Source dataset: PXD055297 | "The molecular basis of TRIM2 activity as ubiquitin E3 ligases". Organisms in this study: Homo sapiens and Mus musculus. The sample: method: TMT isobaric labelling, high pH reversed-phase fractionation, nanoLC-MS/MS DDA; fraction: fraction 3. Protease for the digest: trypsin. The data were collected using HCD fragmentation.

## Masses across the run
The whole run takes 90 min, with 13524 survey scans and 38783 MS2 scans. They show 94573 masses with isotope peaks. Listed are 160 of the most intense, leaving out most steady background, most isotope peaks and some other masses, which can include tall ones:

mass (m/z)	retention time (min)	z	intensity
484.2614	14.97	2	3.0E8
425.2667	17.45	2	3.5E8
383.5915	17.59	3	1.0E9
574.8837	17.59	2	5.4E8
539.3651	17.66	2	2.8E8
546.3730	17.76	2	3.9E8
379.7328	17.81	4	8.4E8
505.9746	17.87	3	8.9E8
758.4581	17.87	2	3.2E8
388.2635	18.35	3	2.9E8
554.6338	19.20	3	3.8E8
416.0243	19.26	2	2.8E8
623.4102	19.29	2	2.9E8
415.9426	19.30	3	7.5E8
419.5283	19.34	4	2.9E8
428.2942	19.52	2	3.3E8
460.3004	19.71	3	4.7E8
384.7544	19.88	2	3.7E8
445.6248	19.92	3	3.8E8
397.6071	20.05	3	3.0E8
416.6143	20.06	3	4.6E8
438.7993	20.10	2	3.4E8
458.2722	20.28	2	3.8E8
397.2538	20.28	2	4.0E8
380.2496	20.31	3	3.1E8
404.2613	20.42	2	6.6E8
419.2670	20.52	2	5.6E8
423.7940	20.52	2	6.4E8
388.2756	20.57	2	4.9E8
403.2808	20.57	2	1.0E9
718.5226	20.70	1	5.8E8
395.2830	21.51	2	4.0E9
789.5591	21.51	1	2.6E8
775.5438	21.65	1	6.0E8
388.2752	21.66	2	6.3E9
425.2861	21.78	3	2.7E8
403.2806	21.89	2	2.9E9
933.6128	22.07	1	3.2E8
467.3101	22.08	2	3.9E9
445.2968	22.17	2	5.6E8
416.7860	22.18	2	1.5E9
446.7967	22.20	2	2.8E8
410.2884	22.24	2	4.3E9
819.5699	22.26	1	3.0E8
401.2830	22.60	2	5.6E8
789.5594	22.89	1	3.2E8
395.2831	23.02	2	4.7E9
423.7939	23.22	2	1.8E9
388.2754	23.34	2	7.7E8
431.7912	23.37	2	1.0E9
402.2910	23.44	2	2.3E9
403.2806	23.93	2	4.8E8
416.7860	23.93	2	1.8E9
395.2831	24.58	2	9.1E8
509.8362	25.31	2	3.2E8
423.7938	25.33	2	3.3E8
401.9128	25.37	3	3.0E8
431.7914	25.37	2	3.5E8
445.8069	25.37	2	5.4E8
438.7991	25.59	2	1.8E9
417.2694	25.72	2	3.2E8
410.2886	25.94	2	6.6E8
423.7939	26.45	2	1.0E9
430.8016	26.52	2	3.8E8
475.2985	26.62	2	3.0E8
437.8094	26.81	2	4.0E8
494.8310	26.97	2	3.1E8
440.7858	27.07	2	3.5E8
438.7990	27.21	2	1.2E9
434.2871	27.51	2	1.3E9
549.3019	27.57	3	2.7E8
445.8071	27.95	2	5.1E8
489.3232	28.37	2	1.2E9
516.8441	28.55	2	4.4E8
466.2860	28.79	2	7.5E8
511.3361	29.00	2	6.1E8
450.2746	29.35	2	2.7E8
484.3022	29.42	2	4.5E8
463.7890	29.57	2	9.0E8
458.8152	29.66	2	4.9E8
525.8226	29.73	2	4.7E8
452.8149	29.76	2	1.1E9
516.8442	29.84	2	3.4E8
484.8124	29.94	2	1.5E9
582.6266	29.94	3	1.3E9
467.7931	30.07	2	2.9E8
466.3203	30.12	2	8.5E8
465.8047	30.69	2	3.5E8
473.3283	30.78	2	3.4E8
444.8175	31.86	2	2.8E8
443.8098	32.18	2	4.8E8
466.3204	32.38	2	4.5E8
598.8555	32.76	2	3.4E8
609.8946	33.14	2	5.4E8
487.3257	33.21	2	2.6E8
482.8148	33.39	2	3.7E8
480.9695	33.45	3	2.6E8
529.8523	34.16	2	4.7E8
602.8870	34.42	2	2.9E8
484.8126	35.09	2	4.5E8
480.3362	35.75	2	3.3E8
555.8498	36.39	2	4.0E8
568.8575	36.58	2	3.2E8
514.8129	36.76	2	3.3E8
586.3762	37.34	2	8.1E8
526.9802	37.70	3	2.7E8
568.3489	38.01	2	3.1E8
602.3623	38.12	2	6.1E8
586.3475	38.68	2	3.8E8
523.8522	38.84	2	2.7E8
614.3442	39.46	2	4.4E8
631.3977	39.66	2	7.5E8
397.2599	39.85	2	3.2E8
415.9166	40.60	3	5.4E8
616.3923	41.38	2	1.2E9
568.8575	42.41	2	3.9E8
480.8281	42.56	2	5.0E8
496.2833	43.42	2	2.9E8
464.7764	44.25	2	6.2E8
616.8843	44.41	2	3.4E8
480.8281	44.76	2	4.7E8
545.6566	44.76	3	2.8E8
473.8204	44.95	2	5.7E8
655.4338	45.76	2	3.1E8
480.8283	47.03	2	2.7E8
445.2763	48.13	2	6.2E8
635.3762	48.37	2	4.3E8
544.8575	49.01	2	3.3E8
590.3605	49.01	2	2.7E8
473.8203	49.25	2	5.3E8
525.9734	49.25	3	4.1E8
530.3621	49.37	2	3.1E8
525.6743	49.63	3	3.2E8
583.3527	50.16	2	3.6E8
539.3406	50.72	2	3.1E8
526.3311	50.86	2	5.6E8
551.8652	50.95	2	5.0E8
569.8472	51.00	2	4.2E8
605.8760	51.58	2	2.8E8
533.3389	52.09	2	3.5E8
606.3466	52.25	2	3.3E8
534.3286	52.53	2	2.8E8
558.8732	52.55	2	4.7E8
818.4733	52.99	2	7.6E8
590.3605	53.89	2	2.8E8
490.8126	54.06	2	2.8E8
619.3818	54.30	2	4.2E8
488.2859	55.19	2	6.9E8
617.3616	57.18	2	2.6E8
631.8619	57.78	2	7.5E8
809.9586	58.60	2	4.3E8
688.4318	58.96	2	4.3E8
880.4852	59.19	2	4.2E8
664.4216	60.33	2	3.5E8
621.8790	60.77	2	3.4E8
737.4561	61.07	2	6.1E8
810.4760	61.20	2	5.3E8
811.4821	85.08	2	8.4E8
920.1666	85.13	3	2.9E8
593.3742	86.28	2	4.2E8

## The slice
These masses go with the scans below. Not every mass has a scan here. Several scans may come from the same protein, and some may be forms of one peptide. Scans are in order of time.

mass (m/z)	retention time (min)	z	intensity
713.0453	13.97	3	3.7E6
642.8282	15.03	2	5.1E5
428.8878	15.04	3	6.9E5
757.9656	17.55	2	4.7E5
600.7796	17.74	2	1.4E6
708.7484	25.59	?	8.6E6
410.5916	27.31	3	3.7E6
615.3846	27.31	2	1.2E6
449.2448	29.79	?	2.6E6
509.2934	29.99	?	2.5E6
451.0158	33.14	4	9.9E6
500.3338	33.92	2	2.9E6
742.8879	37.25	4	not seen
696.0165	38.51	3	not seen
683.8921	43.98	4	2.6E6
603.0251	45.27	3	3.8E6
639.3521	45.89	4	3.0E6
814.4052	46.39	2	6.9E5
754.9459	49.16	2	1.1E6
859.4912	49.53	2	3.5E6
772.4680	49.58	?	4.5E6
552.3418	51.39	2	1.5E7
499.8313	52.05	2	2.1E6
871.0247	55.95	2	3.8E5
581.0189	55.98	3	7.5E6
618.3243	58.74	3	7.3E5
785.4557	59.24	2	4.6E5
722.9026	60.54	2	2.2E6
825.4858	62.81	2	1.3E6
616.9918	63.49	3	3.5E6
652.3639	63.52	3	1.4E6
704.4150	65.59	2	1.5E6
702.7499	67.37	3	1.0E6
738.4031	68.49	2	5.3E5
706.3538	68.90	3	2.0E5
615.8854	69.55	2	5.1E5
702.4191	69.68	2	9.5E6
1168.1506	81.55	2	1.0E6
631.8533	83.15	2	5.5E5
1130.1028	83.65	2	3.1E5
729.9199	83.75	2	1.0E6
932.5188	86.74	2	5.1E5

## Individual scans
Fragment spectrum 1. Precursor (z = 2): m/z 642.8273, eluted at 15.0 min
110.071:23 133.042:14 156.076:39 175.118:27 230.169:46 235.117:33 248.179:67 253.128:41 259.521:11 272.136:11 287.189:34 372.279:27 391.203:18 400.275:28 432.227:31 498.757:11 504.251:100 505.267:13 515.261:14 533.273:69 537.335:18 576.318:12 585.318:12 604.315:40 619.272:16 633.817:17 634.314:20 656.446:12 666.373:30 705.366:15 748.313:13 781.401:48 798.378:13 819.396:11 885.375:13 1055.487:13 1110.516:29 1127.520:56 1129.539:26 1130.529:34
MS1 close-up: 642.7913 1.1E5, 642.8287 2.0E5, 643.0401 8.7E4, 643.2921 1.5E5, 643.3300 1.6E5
ID: [TMT6plex]-GIHEDSQNR
Probability correct: 0.99
From: Heat shock protein HSP 90-alpha (Hsp90aa1, P07901)
Identified fragments: imm H (110.07), y1 (175.12), whole tag (230.17), y2-NH3 (272.14), b1 (287.19), a2 (372.28), b5++ (391.20), b2 (400.28), y4 (504.25), b3 (537.34), y5 (619.27), parent-H2O++ (633.82), parent-NH3++ (634.31), b4 (666.37), y6 (748.31), b5 (781.40), y7 (885.38), b8 (1110.52)

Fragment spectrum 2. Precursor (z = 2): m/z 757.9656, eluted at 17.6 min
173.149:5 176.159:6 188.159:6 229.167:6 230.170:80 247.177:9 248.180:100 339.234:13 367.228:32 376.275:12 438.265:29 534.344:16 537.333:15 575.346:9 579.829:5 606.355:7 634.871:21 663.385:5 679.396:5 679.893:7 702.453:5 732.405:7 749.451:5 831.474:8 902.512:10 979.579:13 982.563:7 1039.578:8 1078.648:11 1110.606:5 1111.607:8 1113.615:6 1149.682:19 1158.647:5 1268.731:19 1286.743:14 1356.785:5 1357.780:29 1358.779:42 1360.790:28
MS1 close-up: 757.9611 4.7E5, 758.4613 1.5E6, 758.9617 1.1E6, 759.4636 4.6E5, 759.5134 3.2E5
ID: [TMT6plex]-K[TMT6plex]DHSVNK[TMT6plex]
Probability correct: 0.90
From: Lymphocyte antigen 6H (Ly6h, Q9WUC3)
Identified fragments: whole tag (230.17), y1 (376.28), b2 (702.45), parent-NH3++ (749.45)

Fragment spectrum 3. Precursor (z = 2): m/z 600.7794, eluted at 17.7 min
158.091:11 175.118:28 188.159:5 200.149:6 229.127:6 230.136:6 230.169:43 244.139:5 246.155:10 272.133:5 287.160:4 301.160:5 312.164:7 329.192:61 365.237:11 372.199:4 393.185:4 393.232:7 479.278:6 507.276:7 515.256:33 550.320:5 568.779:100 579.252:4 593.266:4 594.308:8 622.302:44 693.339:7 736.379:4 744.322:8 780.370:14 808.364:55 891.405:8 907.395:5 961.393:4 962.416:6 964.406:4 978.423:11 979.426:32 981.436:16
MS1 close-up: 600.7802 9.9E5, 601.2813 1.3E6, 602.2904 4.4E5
ID: [TMT6plex]-YNDADM[Oxidation]AR
Probability correct: 0.99
From: LRP chaperone MESD (Mesd, Q9ERE7)
Identified fragments: y1-NH3 (158.09), y1 (175.12), y2-NH3 (229.13), whole tag (230.17), y2 (246.16), y3-CH4SO (329.19), a1 (365.24), y3 (393.19), b1 (393.23), a2 (479.28), b2 (507.28), y5-CH4SO (515.26), parent-CH4SO++ (568.78), y5 (579.25), a3 (594.31), b3 (622.30), b4 (693.34), y7-CH4SO (744.32), a5 (780.37), b5 (808.36), b6-CH4SO (891.41)

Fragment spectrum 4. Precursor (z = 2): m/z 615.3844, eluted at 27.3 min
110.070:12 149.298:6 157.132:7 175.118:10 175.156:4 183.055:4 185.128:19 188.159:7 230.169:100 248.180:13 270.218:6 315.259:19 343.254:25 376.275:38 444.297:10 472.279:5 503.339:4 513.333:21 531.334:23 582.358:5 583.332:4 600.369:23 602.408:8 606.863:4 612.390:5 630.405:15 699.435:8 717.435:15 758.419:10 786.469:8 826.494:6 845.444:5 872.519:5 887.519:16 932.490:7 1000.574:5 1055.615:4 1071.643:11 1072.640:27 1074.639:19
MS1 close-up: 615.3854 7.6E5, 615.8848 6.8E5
ID: [TMT6plex]-LTSVSHK[TMT6plex]
Probability correct: 0.99
From: Presequence protease, mitochondrial (Pitrm1, Q8K411)
Identified fragments: imm H (110.07), whole tag (230.17), a1 (315.26), b1 (343.25), y1 (376.28), b2 (444.30), a3 (503.34), y2 (513.33), b3 (531.33), y3-H2O (582.36), y3-NH3 (583.33), y3 (600.37), a4 (602.41), parent-NH3++ (606.86), b4-H2O (612.39), b4 (630.41), y4 (699.44), b5 (717.44), y5 (786.47), y6 (887.52)

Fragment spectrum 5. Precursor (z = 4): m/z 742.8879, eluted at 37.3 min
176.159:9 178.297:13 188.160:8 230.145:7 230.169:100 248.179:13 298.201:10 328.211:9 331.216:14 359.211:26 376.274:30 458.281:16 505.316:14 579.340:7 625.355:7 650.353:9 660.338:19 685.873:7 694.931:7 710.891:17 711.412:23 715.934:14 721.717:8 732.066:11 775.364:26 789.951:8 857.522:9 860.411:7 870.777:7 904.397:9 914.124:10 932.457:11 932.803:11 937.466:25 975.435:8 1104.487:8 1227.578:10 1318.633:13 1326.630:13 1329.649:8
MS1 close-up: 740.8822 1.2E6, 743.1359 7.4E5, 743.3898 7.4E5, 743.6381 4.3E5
ID: [TMT6plex]-EVSDDEAEEK[TMT6plex]EEK[TMT6plex]EEEK[TMT6plex]
Probability correct: 0.99
From: Heat shock protein HSP 90-alpha (Hsp90aa1, P07901)
Identified fragments: whole tag (230.17), a1 (331.22), b1 (359.21), y1 (376.27), b2 (458.28), y2 (505.32), y8+++ (579.34), y6++ (625.36), b4 (660.34), y12+++ (732.07), b5 (775.36), b11++ (860.41), y16+++ (870.78), b6 (904.40), b7 (975.44), b8 (1104.49)

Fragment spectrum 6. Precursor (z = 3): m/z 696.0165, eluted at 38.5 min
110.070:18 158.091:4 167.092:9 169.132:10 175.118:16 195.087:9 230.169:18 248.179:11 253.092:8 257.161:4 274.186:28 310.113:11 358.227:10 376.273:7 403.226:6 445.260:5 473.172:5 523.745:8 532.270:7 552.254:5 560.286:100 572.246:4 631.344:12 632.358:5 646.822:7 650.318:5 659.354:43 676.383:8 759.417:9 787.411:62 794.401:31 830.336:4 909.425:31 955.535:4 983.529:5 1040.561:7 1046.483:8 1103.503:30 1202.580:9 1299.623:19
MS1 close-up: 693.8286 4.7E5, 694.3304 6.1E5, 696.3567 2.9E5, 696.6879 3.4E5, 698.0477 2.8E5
ID: [TMT6plex]-QSDVQPVGHDYVEEVR
Probability correct: 0.99
From: Zinc finger RNA-binding protein (Zfr, O88532)
Identified fragments: imm H (110.07), y1-NH3 (158.09), int(GH-CO) (167.09), y1 (175.12), int(GH) (195.09), whole tag (230.17), int(HD) (253.09), y2-NH3 (257.16), y2 (274.19), int(GHD) (310.11), b1 (358.23), y3 (403.23), b2 (445.26), int(GHDY) (473.17), y8++ (523.75), y4 (532.27), y9++ (552.25), b3 (560.29), y5 (631.34), b10++ (646.82), y11++ (650.32), b4 (659.35), a5 (759.42), b5 (787.41), y6 (794.40), y7 (909.43), a7 (955.54), b7 (983.53), b8 (1040.56), y8 (1046.48), y9 (1103.50), y10 (1202.58), y11 (1299.62)

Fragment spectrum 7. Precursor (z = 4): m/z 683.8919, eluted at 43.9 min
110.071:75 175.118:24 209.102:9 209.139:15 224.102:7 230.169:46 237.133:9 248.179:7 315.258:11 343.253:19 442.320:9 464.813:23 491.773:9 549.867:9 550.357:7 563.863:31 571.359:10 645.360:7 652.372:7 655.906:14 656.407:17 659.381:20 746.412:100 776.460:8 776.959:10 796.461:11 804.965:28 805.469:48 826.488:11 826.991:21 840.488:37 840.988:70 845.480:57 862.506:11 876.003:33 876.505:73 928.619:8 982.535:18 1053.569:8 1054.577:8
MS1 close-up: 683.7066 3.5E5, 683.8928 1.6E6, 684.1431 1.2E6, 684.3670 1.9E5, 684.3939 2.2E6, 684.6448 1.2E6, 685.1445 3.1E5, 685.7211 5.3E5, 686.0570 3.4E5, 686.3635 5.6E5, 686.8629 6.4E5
ID: [TMT6plex]-IVEK[TMT6plex]PTPSGPSGAAHVSGSQIVR
Probability correct: 0.99
From: Presequence protease, mitochondrial (Pitrm1, Q8K411)
Identified fragments: imm H (110.07), y1 (175.12), int(AH) (209.10), int(HV-CO) (209.14), whole tag (230.17), int(HV) (237.13), a1 (315.26), b1 (343.25), b2 (442.32), b4++ (464.81), y9++ (491.77), b6++ (563.86), b3 (571.36), b8++ (655.91), b8++ 13C (656.41), y6 (659.38), y7 (746.41), b11++ (776.46), b11++ 13C (776.96), b12-NH3++ (796.46), b12++ (804.97), b12++ 13C (805.47), b13++ (840.49), b13++ 13C (840.99), y8 (845.48), b14++ (876.00), b4 (928.62), y9 (982.54), y10 (1053.57), y10 13C (1054.58)

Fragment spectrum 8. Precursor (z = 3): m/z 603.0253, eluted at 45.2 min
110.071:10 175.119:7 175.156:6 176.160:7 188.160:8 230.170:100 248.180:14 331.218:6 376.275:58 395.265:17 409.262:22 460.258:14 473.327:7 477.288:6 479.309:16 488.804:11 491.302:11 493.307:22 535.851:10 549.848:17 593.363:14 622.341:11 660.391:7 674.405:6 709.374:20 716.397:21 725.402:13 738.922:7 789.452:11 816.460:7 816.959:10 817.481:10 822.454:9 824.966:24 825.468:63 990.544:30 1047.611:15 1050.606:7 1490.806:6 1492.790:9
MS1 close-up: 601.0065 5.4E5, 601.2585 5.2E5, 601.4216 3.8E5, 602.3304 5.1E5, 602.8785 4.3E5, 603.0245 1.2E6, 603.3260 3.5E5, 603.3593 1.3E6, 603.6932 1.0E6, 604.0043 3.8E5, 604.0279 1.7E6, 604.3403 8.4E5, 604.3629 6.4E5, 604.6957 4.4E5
ID: [TMT6plex]-TEK[TMT6plex]PALSMDK[TMT6plex]
Probability correct: 0.99
From: Calcineurin-binding protein cabin-1 (Cabin1, G3X8Q1)
Identified fragments: whole tag (230.17), b1 (331.22), y1 (376.28), b3++ (409.26), b2 (460.26), y2 (491.30), b5++ (493.31), b6++ (549.85), b7++ (593.36), y3 (622.34), y8++ (674.41), y4 (709.37), b9++ (716.40), y9++ (738.92), y5 (822.45), y7 (990.54)

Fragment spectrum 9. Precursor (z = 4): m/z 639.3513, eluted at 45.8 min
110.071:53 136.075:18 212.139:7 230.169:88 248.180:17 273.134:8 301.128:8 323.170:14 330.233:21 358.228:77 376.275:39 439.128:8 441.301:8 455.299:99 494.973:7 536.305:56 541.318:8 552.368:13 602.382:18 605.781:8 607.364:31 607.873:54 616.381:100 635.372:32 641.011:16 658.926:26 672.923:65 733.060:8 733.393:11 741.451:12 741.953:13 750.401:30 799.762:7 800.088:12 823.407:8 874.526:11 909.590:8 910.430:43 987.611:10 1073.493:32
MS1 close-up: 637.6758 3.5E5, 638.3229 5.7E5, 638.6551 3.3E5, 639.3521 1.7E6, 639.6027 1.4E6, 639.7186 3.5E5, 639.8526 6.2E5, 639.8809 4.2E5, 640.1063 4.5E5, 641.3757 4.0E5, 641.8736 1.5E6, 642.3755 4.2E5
ID: [TMT6plex]-QPPK[TMT6plex]PPQIHYC[Carbamidomethyl]DVC[Carbamidomethyl]K[TMT6plex]
Probability correct: 0.99
From: Zinc finger RNA-binding protein (Zfr, O88532)
Identified fragments: imm H (110.07), imm Y (136.08), whole tag (230.17), int(HY-CO) (273.13), int(HY) (301.13), int(PPQ) (323.17), a1 (330.23), b1 (358.23), y1 (376.28), int(YC[Carbamidomethyl]D) (439.13), b4++ (455.30), y2 (536.31), int(PPK[TMT6plex]) (552.37), y7++ (605.78), b7-NH3++ (607.87), b7++ (616.38), y3 (635.37), b8++ (672.92), y14+++ (733.06), y14+++ 13C (733.39), b9++ (741.45), b9++ 13C (741.95), y4 (750.40), y11++ (823.41), b4 (909.59), y5 (910.43), y6 (1073.49)

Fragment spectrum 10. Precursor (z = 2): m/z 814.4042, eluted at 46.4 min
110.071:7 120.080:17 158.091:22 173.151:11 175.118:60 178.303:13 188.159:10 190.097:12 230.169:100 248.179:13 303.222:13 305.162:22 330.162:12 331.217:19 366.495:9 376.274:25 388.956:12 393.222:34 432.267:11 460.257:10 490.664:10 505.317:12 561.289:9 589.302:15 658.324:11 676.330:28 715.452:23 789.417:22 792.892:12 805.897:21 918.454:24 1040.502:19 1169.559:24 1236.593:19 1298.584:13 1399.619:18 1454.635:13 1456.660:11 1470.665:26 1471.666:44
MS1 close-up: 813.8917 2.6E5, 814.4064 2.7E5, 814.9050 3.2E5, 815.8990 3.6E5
ID: [TMT6plex]-TEESLESTEAFR
Probability correct: 0.95
From: Calcineurin-binding protein cabin-1 (Cabin1, G3X8Q1)
Identified fragments: imm F (120.08), y1-NH3 (158.09), y1 (175.12), whole tag (230.17), a1 (303.22), y2-NH3 (305.16), int(ESL) (330.16), b1 (331.22), y3 (393.22), a2 (432.27), b2 (460.26), b3 (589.30), b4-H2O (658.32), b4 (676.33), b5 (789.42), parent-NH3++ (805.90), b6 (918.45)

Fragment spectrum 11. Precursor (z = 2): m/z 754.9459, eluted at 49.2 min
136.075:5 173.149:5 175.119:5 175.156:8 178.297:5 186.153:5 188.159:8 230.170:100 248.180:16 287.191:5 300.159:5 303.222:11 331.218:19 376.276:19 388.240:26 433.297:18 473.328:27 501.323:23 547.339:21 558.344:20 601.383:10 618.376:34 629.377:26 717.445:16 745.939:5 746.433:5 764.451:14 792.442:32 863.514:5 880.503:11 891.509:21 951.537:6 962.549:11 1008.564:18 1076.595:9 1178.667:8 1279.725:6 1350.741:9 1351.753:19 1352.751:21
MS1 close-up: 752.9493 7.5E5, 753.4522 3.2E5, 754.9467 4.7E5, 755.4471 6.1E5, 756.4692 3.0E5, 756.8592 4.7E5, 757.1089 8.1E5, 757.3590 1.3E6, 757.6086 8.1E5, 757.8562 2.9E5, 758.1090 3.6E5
ID: [TMT6plex]-TGIGAYVANGK[TMT6plex]
Probability correct: 0.99
From: Putative gag-pol protein (gag-pol, A0A346I7J8)
Identified fragments: imm Y (136.08), whole tag (230.17), a1 (303.22), b1 (331.22), y1 (376.28), b2 (388.24), y2 (433.30), a3 (473.33), b3 (501.32), y3 (547.34), b4 (558.34), a5 (601.38), y4 (618.38), b5 (629.38), y5 (717.45), parent-H2O++ (745.94), parent-NH3++ (746.43), a6 (764.45), b6 (792.44), a7 (863.51), y6 (880.50), b7 (891.51), y7 (951.54), b8 (962.55), y8 (1008.56), b9 (1076.60), y10 (1178.67)

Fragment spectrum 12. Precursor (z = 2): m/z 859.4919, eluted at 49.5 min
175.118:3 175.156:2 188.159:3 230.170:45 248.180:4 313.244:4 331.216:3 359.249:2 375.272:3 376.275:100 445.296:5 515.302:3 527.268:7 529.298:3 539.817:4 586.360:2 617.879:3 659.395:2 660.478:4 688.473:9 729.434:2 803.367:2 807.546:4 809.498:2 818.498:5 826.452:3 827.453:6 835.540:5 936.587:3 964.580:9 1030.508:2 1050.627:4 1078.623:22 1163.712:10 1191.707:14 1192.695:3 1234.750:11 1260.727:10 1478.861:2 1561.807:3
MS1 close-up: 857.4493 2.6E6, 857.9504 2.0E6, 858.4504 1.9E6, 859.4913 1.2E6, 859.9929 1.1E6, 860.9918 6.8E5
ID: [TMT6plex]-TK[TMT6plex]FENLC[Trioxidation]K[TMT6plex]
Probability correct: 0.90
From: Heat shock protein HSP 90-alpha (Hsp90aa1, P07901) (or a close relative)
Identified fragments: whole tag (230.17), b1 (331.22), y1-NH3 (359.25), y1 (376.28), y2 (527.27), b5++ (539.82), a2 (660.48), b2 (688.47), a3 (807.55), b3 (835.54), a4 (936.59), b4 (964.58), y6 (1030.51), a5 (1050.63), b5 (1078.62), a6 (1163.71), b6 (1191.71)

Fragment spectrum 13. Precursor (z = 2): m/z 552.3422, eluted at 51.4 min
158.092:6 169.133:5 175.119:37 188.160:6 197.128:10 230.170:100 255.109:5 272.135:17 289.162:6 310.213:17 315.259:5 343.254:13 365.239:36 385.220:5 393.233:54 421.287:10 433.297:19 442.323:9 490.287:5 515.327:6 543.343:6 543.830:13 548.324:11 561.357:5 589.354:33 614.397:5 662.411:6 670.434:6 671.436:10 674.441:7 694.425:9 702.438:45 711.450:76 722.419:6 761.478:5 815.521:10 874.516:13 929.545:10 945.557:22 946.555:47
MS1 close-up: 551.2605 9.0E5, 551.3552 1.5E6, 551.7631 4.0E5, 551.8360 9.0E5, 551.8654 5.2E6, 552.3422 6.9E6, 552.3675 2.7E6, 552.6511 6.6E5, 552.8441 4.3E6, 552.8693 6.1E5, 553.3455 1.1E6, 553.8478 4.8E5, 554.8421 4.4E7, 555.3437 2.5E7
ID: [TMT6plex]-YPVLINR
Probability correct: 0.99
From: Rho guanine nucleotide exchange factor 2 (Arhgef2, Q60875)
Identified fragments: y1-NH3 (158.09), int(PV-CO) (169.13), y1 (175.12), int(PV) (197.13), whole tag (230.17), y2-NH3 (272.14), y2 (289.16), int(PVL) (310.21), a1 (365.24), y3-NH3 (385.22), b1 (393.23), b2 (490.29), y4 (515.33), parent-NH3++ (543.83), a3 (561.36), b3 (589.35), y5 (614.40), a4 (674.44), y6-NH3 (694.43), b4 (702.44), y6 (711.45), b5 (815.52)

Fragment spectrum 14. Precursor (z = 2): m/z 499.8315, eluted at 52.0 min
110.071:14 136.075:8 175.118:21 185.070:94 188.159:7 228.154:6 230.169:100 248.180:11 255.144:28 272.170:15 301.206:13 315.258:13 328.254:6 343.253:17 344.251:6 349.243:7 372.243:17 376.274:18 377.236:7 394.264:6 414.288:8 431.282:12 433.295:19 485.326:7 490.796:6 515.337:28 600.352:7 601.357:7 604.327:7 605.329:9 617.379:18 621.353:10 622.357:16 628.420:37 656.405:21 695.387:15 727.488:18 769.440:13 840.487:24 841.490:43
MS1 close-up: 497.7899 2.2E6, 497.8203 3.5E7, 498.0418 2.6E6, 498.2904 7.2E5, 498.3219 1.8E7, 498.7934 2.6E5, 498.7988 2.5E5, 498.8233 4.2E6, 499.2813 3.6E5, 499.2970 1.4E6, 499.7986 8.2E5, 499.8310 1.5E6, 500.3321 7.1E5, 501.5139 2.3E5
ID: [TMT6plex]-IATIVPR
Probability correct: 0.99
From: Calcineurin-binding protein cabin-1 (Cabin1, G3X8Q1)
Identified fragments: y1 (175.12), whole tag (230.17), y2-NH3 (255.14), y2 (272.17), a1 (315.26), b1 (343.25), b2 (414.29), b3 (515.34), b4 (628.42), y6 (656.41), b5 (727.49)

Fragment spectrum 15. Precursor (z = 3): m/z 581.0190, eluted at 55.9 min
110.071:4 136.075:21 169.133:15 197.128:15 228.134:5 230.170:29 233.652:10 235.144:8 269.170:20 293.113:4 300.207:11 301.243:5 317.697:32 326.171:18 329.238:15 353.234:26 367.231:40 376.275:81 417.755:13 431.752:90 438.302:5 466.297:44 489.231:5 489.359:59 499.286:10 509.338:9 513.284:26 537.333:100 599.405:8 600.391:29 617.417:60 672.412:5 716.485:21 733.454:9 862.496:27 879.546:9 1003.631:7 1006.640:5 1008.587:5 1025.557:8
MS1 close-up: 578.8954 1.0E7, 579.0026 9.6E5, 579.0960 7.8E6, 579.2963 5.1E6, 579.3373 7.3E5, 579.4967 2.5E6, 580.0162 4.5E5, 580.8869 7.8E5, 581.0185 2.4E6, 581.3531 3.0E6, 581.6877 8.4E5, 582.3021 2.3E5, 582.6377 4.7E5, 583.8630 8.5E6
ID: [TMT6plex]-VHAPVEYVQIK[TMT6plex]
Probability correct: 0.99
From: Putative gag-pol protein (gag-pol, A0A346I7J8)
Identified fragments: imm H (110.07), imm Y (136.08), int(PV-CO) (169.13), int(PV) (197.13), int(VQ) (228.13), whole tag (230.17), b2++ (233.65), b3++ (269.17), int(EY) (293.11), a1 (301.24), b4++ (317.70), int(PVE) (326.17), b1 (329.24), b5++ (367.23), y1 (376.28), b6++ (431.75), a2 (438.30), b2 (466.30), int(PVEY) (489.23), y2 (489.36), a3 (509.34), b7++ (513.28), b3 (537.33), y3-H2O (599.41), y3-NH3 (600.39), y3 (617.42), y4 (716.49), b5 (733.45), b6 (862.50), y5 (879.55), y6 (1008.59), b7 (1025.56)

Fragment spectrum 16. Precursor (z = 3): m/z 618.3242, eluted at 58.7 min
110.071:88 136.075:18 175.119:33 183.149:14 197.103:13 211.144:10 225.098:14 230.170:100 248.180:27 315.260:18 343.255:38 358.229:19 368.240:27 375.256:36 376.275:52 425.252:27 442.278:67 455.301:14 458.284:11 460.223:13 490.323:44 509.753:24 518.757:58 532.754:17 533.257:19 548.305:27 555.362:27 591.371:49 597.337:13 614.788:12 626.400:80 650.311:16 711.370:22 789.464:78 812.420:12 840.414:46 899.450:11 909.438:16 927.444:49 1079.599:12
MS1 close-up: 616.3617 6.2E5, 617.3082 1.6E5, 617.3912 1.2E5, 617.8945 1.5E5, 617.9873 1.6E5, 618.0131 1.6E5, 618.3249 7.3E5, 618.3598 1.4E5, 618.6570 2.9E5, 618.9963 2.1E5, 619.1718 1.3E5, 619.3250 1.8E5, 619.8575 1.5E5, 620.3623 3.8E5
ID: [TMT6plex]-QW[Trp->Kynurenin]YESHYALPLGR
Probability correct: 0.90
From: Small ribosomal subunit protein eS8 (Rps8, P62242)
Identified fragments: imm H (110.07), imm Y (136.08), y1 (175.12), int(LP-CO) (183.15), int(SH-CO) (197.10), int(LP) (211.14), int(SH) (225.10), whole tag (230.17), b1 (358.23), y4-NH3 (425.25), y4 (442.28), b6++ (532.75), b6++ 13C (533.26), b2 (548.31), y5 (555.36), y6 (626.40), b3 (711.37), y7 (789.46), a4 (812.42), b4 (840.41), a5 (899.45), b5-H2O (909.44), b5 (927.44)

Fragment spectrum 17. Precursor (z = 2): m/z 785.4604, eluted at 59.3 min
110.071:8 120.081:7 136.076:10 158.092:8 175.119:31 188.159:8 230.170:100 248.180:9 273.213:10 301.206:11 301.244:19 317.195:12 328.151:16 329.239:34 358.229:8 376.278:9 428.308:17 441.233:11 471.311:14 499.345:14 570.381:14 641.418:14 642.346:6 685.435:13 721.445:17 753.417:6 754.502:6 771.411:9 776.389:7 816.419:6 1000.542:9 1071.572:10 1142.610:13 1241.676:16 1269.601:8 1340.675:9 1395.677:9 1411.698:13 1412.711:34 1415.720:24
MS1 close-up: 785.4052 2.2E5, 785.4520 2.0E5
ID: [TMT6plex]-VVAAALSSPVEAAR
Probability correct: 0.99
From: Putative gag-pol protein (gag-pol, A0A346I7J8)
Identified fragments: y1-NH3 (158.09), y1 (175.12), whole tag (230.17), a1 (301.24), y3 (317.20), b1 (329.24), b2 (428.31), b3 (499.35), b4 (570.38), b5 (641.42), b6 (754.50), y8 (816.42), y10 (1000.54), y11 (1071.57), y12 (1142.61), y13 (1241.68)

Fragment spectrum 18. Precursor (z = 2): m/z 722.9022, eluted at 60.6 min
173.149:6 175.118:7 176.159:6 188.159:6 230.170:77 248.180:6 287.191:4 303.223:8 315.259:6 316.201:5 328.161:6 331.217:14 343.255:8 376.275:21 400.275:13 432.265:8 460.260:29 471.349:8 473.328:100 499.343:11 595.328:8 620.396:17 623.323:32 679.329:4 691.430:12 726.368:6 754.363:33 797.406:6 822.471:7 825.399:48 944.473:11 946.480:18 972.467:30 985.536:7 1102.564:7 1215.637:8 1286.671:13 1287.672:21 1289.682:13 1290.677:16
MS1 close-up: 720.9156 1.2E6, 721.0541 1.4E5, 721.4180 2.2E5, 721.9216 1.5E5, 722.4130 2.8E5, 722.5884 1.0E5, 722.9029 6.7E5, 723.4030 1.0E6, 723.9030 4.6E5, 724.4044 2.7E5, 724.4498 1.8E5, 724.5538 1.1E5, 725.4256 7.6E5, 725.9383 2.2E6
ID: [TMT6plex]-TEYMAFPK[TMT6plex]
Probability correct: 0.99
From: Pericentriolar material 1 protein (Pcm1, Q9R0L6)
Identified fragments: whole tag (230.17), a1 (303.22), b1 (331.22), y1 (376.28), a2 (432.27), b2 (460.26), y2 (473.33), a3 (595.33), y3 (620.40), b3 (623.32), y4 (691.43), a4 (726.37), b4 (754.36), a5 (797.41), y5 (822.47), b5 (825.40), a6 (944.47), b6 (972.47), y6 (985.54)

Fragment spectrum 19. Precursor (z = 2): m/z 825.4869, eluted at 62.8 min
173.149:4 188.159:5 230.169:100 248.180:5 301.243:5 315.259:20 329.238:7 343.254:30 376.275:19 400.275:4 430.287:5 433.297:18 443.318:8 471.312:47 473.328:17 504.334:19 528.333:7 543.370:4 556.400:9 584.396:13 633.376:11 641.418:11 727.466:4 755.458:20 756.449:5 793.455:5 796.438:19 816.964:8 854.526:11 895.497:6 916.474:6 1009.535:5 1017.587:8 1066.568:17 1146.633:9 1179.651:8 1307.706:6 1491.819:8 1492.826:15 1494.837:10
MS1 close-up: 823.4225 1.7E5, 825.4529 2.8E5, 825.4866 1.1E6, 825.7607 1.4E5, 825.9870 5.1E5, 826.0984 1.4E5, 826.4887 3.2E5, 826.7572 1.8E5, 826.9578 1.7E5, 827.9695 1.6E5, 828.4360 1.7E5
ID: [TMT6plex]-LQIGNVYEAGK[TMT6plex]
Probability correct: 0.50
Also possible: [TMT6plex]-LQLGNVYEAGK[TMT6plex] - 0.50
The I/L forms fit the peaks equally well.
From: HAUS augmin-like complex, subunit 6 (Haus6, Q6NV99)
Identified fragments under the best match: whole tag (230.17), a1 (315.26), b1 (343.25), y1 (376.28), y2 (433.30), a2 (443.32), b2 (471.31), y3 (504.33), a3 (556.40), b3 (584.40), y4 (633.38), b4 (641.42), a5 (727.47), b5 (755.46), y5 (796.44), parent-NH3++ (816.96), b6 (854.53), b7 (1017.59), y8 (1066.57), b8 (1146.63), y9 (1179.65), y10 (1307.71)

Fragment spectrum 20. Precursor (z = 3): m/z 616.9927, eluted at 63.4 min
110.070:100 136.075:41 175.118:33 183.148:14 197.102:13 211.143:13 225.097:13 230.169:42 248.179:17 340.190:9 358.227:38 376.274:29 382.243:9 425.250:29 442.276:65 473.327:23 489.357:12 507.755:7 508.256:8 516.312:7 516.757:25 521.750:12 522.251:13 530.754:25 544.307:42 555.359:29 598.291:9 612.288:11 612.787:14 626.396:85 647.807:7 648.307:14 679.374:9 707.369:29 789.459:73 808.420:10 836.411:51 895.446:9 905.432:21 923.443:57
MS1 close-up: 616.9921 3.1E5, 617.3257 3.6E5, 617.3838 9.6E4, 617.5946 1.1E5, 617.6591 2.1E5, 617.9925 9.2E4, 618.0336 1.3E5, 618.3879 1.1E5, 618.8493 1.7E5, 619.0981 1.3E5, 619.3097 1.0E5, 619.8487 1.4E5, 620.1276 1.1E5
Against scan 16, the neutral mass is about 3.99 Da lighter. The peaks in common include scan 16's b1, y1, y4, y5, y6 and y7. Moved by the same mass, divided by the ion's charge: scan 16's b2 to 544.31, b3 to 707.37, b4 to 836.41, b5 to 923.44, b6++ to 530.75.
ID: [TMT6plex]-QWYESHYALPLGR
Probability correct: 0.99
From: Small ribosomal subunit protein eS8 (Rps8, P62242)
Identified fragments: imm H (110.07), imm Y (136.08), y1 (175.12), int(LP-CO) (183.15), int(SH-CO) (197.10), int(LP) (211.14), int(SH) (225.10), whole tag (230.17), b1 (358.23), y4-NH3 (425.25), y4 (442.28), a2 (516.31), b6-H2O++ (521.75), b6-H2O++ 13C (522.25), b6++ (530.75), b2 (544.31), y5 (555.36), b7++ (612.29), b7++ 13C (612.79), y6 (626.40), b8++ (647.81), a3 (679.37), b3 (707.37), y7 (789.46), a4 (808.42), b4 (836.41), a5 (895.45), b5-H2O (905.43), b5 (923.44)

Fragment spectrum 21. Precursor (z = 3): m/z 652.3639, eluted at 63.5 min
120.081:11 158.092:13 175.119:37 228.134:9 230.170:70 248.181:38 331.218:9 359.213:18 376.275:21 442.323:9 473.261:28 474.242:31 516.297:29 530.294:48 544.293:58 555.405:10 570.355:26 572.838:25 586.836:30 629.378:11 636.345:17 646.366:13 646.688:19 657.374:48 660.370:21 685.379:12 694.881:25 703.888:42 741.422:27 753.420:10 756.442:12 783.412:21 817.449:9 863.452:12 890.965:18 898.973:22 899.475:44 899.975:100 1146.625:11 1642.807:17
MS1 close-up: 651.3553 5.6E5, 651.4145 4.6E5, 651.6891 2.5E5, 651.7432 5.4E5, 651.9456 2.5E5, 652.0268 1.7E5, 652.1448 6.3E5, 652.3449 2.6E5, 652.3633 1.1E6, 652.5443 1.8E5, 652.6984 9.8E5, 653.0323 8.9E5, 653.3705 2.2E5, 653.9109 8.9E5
ID: [TMT6plex]-EDK[TMT6plex]NNLFSVQFR
Probability correct: 0.99
From: Presequence protease, mitochondrial (Pitrm1, Q8K411)
Identified fragments: imm F (120.08), y1-NH3 (158.09), y1 (175.12), whole tag (230.17), a1 (331.22), b1 (359.21), b2 (474.24), b5++ (530.29), b6++ (586.84), y5 (636.35), parent-NH3+++ (646.69), b7++ (660.37), b8-H2O++ (694.88), b8++ (703.89), y10++ (741.42), b9++ (753.42), y6 (783.41), b10++ (817.45)

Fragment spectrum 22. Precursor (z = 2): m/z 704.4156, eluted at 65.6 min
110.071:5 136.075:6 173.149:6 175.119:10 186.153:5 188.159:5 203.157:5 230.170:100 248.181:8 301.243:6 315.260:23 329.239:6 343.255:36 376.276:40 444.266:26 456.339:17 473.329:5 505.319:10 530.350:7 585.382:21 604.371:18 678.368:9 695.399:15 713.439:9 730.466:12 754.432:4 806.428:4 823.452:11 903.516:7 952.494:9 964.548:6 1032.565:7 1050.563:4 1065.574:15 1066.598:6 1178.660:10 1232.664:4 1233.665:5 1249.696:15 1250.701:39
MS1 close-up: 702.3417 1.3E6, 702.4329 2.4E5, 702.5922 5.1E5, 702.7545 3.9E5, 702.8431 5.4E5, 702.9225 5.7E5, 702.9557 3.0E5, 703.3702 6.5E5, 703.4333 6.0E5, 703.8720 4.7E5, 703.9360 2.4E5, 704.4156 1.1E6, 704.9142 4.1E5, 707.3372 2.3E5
ID: [TMT6plex]-LLEQW[Trp->Kynurenin]EK[TMT6plex]
Probability correct: 0.90
From: LRP chaperone MESD (Mesd, Q9ERE7) (or a close relative)
Identified fragments: whole tag (230.17), a1 (315.26), b1 (343.26), y1 (376.28), b2 (456.34), y2 (505.32), b3 (585.38), y3-NH3 (678.37), y3 (695.40), b4 (713.44), y4-NH3 (806.43), y4 (823.45), b5 (903.52), y5 (952.49), b6 (1032.57), y6 (1065.57)

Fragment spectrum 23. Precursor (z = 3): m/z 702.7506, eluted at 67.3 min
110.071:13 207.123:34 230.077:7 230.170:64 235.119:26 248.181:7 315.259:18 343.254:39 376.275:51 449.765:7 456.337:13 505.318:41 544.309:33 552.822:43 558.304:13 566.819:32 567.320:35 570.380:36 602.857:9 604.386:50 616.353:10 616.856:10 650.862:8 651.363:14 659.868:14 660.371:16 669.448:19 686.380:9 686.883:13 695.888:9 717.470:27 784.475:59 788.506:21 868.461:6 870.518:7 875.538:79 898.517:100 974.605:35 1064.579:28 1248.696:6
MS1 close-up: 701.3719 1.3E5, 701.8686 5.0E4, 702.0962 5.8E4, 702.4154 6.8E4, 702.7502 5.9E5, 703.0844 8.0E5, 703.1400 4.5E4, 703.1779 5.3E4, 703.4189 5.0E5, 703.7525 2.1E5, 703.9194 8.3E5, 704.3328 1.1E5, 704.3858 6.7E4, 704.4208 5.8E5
ID: [TMT6plex]-ILNVDNPHVSAIVEK[TMT6plex]
Probability correct: 0.99
From: Glutamate receptor ionotropic, kainate 3 (Grik3, B1AS29)
Identified fragments: imm H (110.07), int(PH-CO) (207.12), int(DN) (230.08), whole tag (230.17), int(PH) (235.12), a1 (315.26), b1 (343.25), y1 (376.28), b2 (456.34), y2 (505.32), b8-NH3++ (558.30), b8++ (566.82), b8++ 13C (567.32), b3 (570.38), y3 (604.39), b9++ (616.35), b9++ 13C (616.86), b10-H2O++ (650.86), b10++ (659.87), b10++ 13C (660.37), b4 (669.45), b11-H2O++ (686.38), b11-H2O++ 13C (686.88), y4 (717.47), b5 (784.48), y5 (788.51), a6 (870.52), y6 (875.54), b6 (898.52), y7 (974.61)

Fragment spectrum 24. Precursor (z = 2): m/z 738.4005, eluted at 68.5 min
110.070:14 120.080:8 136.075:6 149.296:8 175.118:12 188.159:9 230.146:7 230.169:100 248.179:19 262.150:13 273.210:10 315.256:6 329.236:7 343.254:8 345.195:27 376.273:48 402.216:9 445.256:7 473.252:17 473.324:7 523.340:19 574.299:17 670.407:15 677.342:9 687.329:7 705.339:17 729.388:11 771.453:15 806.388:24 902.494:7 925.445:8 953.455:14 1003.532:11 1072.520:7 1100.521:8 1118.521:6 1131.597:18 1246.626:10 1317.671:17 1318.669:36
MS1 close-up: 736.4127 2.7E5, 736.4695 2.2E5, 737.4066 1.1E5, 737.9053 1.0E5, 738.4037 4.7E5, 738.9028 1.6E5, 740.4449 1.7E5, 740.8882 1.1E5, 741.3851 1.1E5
ID: [TMT6plex]-DGATMTFFK[TMT6plex]
Probability correct: 0.99
From: Glutamate receptor ionotropic, kainate 3 (Grik3, B1AS29) (or a close relative)
Identified fragments: imm F (120.08), whole tag (230.17), b1 (345.20), y1 (376.27), b2 (402.22), a3 (445.26), b3 (473.25), y2 (523.34), b4 (574.30), y3 (670.41), a5 (677.34), b5-H2O (687.33), b5 (705.34), parent-H2O++ (729.39), y4 (771.45), b6 (806.39), y5 (902.49), b7 (953.46), a8 (1072.52), b8 (1100.52), y8 (1131.60)

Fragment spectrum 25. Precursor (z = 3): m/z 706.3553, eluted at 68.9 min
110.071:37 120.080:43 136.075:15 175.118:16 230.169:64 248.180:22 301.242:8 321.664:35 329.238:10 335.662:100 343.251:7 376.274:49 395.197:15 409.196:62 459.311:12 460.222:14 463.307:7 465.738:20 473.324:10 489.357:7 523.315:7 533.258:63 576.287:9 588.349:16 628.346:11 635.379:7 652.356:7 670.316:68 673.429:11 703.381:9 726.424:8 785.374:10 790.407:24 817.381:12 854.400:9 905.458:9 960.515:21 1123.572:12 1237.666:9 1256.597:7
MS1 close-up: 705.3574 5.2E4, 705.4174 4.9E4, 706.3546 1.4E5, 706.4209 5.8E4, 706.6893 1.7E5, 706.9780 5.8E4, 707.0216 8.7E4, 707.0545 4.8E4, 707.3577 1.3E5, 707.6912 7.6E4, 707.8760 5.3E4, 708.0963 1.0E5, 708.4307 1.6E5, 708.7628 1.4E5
ID: [TMT6plex]-GMDHFLYGLSDEM[Oxidation]K[TMT6plex]
Probability correct: 0.99
From: Presequence protease, mitochondrial (Pitrm1, Q8K411)
Identified fragments: imm H (110.07), imm F (120.08), imm Y (136.08), whole tag (230.17), b4++ (335.66), y1 (376.27), b5++ (409.20), y2-CH4SO (459.31), b6++ (465.74), y2 (523.32), b3 (533.26), y3-CH4SO (588.35), y3 (652.36), b4 (670.32), y4-CH4SO (703.38), y5-CH4SO (790.41), b5 (817.38), y5 (854.40), y7-CH4SO (960.52)

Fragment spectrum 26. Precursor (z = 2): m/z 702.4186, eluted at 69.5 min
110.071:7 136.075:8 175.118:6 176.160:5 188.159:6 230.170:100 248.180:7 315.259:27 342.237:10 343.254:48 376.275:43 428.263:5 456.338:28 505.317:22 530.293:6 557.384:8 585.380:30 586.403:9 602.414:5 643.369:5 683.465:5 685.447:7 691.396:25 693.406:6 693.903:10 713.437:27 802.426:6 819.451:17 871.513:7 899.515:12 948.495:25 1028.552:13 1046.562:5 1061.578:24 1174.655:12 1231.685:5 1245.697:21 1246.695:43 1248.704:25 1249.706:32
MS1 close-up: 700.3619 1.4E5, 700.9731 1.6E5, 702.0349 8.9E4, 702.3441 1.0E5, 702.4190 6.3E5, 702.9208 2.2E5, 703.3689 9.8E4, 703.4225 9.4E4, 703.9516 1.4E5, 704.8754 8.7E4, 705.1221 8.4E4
Compared with scan 22, this peptide measures about 3.99 Da lighter. The peaks in common include scan 22's b1, b2, b3, b4, y1 and y2. Moved by the same mass: scan 22's b5 to 899.52, b6 to 1028.55, y3 to 691.40, y4 to 819.45, y5 to 948.50.
ID: [TMT6plex]-LLEQWEK[TMT6plex]
Probability correct: 0.99
From: LRP chaperone MESD (Mesd, Q9ERE7) (or a close relative)
Identified fragments: whole tag (230.17), a1 (315.26), b1 (343.25), y1 (376.28), b2 (456.34), y2 (505.32), a3 (557.38), b3 (585.38), a4 (685.45), y3 (691.40), parent-H2O++ (693.41), parent-NH3++ (693.90), b4 (713.44), y4-NH3 (802.43), y4 (819.45), b5 (899.52), y5 (948.50), b6 (1028.55), y6 (1061.58)

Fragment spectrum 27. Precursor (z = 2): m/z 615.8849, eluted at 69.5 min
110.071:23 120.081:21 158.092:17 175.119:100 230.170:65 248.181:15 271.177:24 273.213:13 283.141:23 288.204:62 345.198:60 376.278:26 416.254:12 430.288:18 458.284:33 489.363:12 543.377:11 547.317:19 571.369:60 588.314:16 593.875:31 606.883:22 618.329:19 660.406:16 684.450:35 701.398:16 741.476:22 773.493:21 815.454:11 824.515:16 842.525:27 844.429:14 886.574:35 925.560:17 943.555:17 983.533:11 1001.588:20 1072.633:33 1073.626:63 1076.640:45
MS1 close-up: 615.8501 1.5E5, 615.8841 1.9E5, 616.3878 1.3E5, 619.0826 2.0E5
ID: [TMT6plex]-DLLLGTTLR
Probability correct: 0.99
From: Ubiquitin carboxyl-terminal hydrolase 8 (Usp8, Q80U87)
Identified fragments: y1-NH3 (158.09), y1 (175.12), whole tag (230.17), y2-NH3 (271.18), y2 (288.20), b1 (345.20), a2 (430.29), b2 (458.28), a3 (543.38), y5 (547.32), b3 (571.37), parent-H2O++ (606.88), y6 (660.41), b4 (684.45), b5 (741.48), y7 (773.49), b6-H2O (824.52), b6 (842.53), y8 (886.57), b7-H2O (925.56), b7 (943.56)

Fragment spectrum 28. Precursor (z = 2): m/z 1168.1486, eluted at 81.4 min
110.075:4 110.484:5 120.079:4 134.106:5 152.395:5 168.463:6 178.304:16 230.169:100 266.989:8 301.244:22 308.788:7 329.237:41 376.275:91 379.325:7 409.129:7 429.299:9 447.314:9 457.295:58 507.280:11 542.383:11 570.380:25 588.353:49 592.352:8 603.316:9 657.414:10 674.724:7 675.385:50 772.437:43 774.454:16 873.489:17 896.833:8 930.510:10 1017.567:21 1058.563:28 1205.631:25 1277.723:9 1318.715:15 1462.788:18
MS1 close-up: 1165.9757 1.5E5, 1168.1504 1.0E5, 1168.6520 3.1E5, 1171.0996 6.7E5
ID: [TMT6plex]-VQISDTGQFLGSVVSPDK[TMT6plex]
Probability correct: 0.99
From: Putative gag-pol protein (gag-pol, A0A346I7J8)
Identified fragments: imm F (120.08), whole tag (230.17), a1 (301.24), b1 (329.24), y1 (376.28), a2 (429.30), b2 (457.30), a3 (542.38), b3 (570.38), y3 (588.35), b4 (657.41), y4 (675.39), b5 (772.44), y5 (774.45), b6 (873.49), b7 (930.51), y8 (1017.57), b8 (1058.56), b9 (1205.63), y10 (1277.72), b10 (1318.72)

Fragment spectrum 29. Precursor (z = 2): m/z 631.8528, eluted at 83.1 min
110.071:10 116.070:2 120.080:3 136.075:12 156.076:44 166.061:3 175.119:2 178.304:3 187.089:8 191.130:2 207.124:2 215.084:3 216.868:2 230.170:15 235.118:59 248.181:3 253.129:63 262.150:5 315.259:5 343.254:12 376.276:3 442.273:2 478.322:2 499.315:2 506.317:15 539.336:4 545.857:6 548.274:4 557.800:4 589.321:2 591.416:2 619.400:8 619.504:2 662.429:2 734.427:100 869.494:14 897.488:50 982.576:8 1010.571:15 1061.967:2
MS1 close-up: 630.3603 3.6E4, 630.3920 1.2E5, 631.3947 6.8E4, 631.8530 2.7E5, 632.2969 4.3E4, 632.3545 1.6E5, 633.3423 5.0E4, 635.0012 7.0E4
ID: no peptide assigned

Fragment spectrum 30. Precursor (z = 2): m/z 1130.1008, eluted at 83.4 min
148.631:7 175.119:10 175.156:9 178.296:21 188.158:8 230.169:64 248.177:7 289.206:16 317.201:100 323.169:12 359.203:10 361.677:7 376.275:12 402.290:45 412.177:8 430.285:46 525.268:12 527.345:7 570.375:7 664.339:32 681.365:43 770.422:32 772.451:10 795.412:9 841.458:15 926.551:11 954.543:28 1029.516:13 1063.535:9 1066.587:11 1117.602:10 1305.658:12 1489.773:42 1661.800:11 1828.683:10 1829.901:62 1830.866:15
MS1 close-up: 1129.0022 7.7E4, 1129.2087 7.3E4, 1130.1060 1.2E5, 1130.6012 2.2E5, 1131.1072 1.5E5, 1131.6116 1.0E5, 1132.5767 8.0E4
ID: [TMT6plex]-SLPAGDALYLSFNPPQPSR
Probability correct: 0.99
From: Rho guanine nucleotide exchange factor 2 (Arhgef2, Q60875)
Identified fragments: y1 (175.12), whole tag (230.17), a1 (289.21), b1 (317.20), int(PPQ) (323.17), y3 (359.20), a2 (402.29), b2 (430.29), int(PAGDAL) (525.27), y6-NH3 (664.34), y6 (681.37), b6 (770.42), y7 (795.41), b7 (841.46), a8 (926.55), b8 (954.54), y9 (1029.52), b9 (1117.60), y11 (1305.66), y13 (1489.77), y17 (1829.90)

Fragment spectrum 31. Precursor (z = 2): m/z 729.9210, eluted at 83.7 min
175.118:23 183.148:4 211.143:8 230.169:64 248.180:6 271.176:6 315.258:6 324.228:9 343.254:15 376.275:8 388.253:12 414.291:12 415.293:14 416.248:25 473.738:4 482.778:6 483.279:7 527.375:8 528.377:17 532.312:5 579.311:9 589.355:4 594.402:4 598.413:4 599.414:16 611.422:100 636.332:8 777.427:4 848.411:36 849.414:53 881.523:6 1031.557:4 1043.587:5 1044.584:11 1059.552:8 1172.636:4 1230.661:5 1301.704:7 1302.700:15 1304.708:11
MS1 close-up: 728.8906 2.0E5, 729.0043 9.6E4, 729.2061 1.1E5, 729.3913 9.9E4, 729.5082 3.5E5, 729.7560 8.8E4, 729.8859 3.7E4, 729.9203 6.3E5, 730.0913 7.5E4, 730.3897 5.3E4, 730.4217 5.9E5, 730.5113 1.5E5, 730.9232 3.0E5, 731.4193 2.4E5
ID: [TMT6plex]-WYGPDPILIR
Probability correct: 0.99
From: Putative gag-pol protein (gag-pol, A0A346I7J8)
Identified fragments: y1 (175.12), whole tag (230.17), y2-NH3 (271.18), int(PIL) (324.23), a1 (388.25), b1 (416.25), b2 (579.31), y5 (611.42), b3 (636.33), b5 (848.41), y9 (1043.59)

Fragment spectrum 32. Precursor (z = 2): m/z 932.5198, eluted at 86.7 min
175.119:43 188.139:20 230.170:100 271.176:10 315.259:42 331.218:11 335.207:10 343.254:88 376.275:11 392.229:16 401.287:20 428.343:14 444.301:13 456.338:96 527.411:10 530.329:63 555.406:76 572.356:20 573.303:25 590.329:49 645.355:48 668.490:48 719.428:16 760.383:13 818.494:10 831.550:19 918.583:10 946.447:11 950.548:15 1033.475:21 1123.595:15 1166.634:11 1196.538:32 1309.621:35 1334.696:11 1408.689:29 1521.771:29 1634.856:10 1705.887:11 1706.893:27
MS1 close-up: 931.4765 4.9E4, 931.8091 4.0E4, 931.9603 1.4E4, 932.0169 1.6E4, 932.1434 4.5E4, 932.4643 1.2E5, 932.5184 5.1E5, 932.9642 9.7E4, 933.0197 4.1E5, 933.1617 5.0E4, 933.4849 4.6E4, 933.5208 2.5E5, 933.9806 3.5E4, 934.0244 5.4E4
ID: [TMT6plex]-LLVLYSGEDDELLR
Probability correct: 0.99
From: Protein unc-45 homolog A (Unc45a, Q99KD5)
Identified fragments: y1 (175.12), whole tag (230.17), y2-NH3 (271.18), a1 (315.26), b1 (343.25), y3 (401.29), a2 (428.34), b2 (456.34), a3 (527.41), y4 (530.33), b3 (555.41), y5 (645.36), b4 (668.49), y6 (760.38), b5 (831.55), b6 (918.58), y8 (946.45), y9 (1033.48), y10 (1196.54), y11 (1309.62), b10 (1334.70), y12 (1408.69), y13 (1521.77)

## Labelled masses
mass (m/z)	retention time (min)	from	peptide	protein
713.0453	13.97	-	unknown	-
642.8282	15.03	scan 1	[TMT6plex]-GIHEDSQNR	Hsp90aa1
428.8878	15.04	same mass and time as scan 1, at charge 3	[TMT6plex]-GIHEDSQNR	Hsp90aa1
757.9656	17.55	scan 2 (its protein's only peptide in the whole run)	[TMT6plex]-K[TMT6plex]DHSVNK[TMT6plex]	Ly6h (rests on one peptide)
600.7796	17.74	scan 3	[TMT6plex]-YNDADM[Oxidation]AR	Mesd
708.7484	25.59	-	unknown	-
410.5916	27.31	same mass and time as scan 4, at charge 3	[TMT6plex]-LTSVSHK[TMT6plex]	Pitrm1
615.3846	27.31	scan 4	[TMT6plex]-LTSVSHK[TMT6plex]	Pitrm1
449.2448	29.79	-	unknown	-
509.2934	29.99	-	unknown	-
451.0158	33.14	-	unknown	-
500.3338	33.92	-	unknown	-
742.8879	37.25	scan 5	[TMT6plex]-EVSDDEAEEK[TMT6plex]EEK[TMT6plex]EEEK[TMT6plex]	Hsp90aa1
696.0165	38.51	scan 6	[TMT6plex]-QSDVQPVGHDYVEEVR	Zfr
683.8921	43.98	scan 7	[TMT6plex]-IVEK[TMT6plex]PTPSGPSGAAHVSGSQIVR	Pitrm1
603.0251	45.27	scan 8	[TMT6plex]-TEK[TMT6plex]PALSMDK[TMT6plex]	Cabin1
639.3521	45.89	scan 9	[TMT6plex]-QPPK[TMT6plex]PPQIHYC[Carbamidomethyl]DVC[Carbamidomethyl]K[TMT6plex]	Zfr
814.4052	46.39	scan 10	[TMT6plex]-TEESLESTEAFR	Cabin1
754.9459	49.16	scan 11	[TMT6plex]-TGIGAYVANGK[TMT6plex]	gag-pol
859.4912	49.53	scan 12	[TMT6plex]-TK[TMT6plex]FENLC[Trioxidation]K[TMT6plex]	Hsp90aa1 (or a close relative)
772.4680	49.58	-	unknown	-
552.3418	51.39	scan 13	[TMT6plex]-YPVLINR	Arhgef2
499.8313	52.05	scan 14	[TMT6plex]-IATIVPR	Cabin1
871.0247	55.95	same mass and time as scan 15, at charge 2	[TMT6plex]-VHAPVEYVQIK[TMT6plex]	gag-pol
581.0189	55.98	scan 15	[TMT6plex]-VHAPVEYVQIK[TMT6plex]	gag-pol
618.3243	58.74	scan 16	[TMT6plex]-QW[Trp->Kynurenin]YESHYALPLGR	Rps8
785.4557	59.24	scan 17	[TMT6plex]-VVAAALSSPVEAAR	gag-pol
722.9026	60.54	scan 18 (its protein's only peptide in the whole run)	[TMT6plex]-TEYMAFPK[TMT6plex]	Pcm1 (rests on one peptide)
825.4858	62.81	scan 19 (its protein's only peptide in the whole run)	[TMT6plex]-LQIGNVYEAGK[TMT6plex] (I or L uncertain)	Haus6 (rests on one peptide)
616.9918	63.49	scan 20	[TMT6plex]-QWYESHYALPLGR	Rps8
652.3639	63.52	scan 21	[TMT6plex]-EDK[TMT6plex]NNLFSVQFR	Pitrm1
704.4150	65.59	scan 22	[TMT6plex]-LLEQW[Trp->Kynurenin]EK[TMT6plex]	Mesd (or a close relative)
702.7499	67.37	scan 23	[TMT6plex]-ILNVDNPHVSAIVEK[TMT6plex]	Grik3
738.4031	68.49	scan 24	[TMT6plex]-DGATMTFFK[TMT6plex]	Grik3 (or a close relative)
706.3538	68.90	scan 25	[TMT6plex]-GMDHFLYGLSDEM[Oxidation]K[TMT6plex]	Pitrm1
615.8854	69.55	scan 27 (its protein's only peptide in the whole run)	[TMT6plex]-DLLLGTTLR	Usp8 (rests on one peptide)
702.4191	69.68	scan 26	[TMT6plex]-LLEQWEK[TMT6plex]	Mesd (or a close relative)
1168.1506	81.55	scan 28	[TMT6plex]-VQISDTGQFLGSVVSPDK[TMT6plex]	gag-pol
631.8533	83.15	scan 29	unknown	-
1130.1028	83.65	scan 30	[TMT6plex]-SLPAGDALYLSFNPPQPSR	Arhgef2
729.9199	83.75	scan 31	[TMT6plex]-WYGPDPILIR	gag-pol
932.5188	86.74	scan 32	[TMT6plex]-LLVLYSGEDDELLR	Unc45a

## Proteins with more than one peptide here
- Scans 1, 5 and 12: 3 peptides of Heat shock protein HSP 90-alpha (Hsp90aa1, P07901). These scans cover residues 229-245, 449-457 and 567-574 of its 733 residues. 1 of the peptides could also come from a close relative.
- Scans 3, 22 and 26: 2 peptides of LRP chaperone MESD (Mesd, Q9ERE7). These scans cover residues 49-63 of its 224 residues. 1 of the peptides could also come from a close relative.
- Scans 4, 7, 21 and 25: 4 peptides of Presequence protease, mitochondrial (Pitrm1, Q8K411). These scans cover residues 82-93, 817-839, 972-985 and 1000-1006 of its 1036 residues.
- Scans 6 and 9: 2 peptides of Zinc finger RNA-binding protein (Zfr, O88532). These scans cover residues 323-337 and 558-573 of its 1074 residues.
- Scans 8, 10 and 14: 3 peptides of Calcineurin-binding protein cabin-1 (Cabin1, G3X8Q1). These scans cover residues 1012-1028 and 1436-1447 of its 2187 residues.
- Scans 11, 15, 17, 28 and 31: 5 peptides of Putative gag-pol protein (gag-pol, A0A346I7J8). These scans cover residues 218-228, 399-416, 639-649, 753-766 and 992-1001 of its 1067 residues.
- Scans 13 and 30: 2 peptides of Rho guanine nucleotide exchange factor 2 (Arhgef2, Q60875). These scans cover residues 395-401 and 885-903 of its 985 residues.
- Scans 23 and 24: 2 peptides of Glutamate receptor ionotropic, kainate 3 (Grik3, B1AS29). These scans cover residues 284-298 and 689-697 of its 919 residues. 1 of the peptides could also come from a close relative.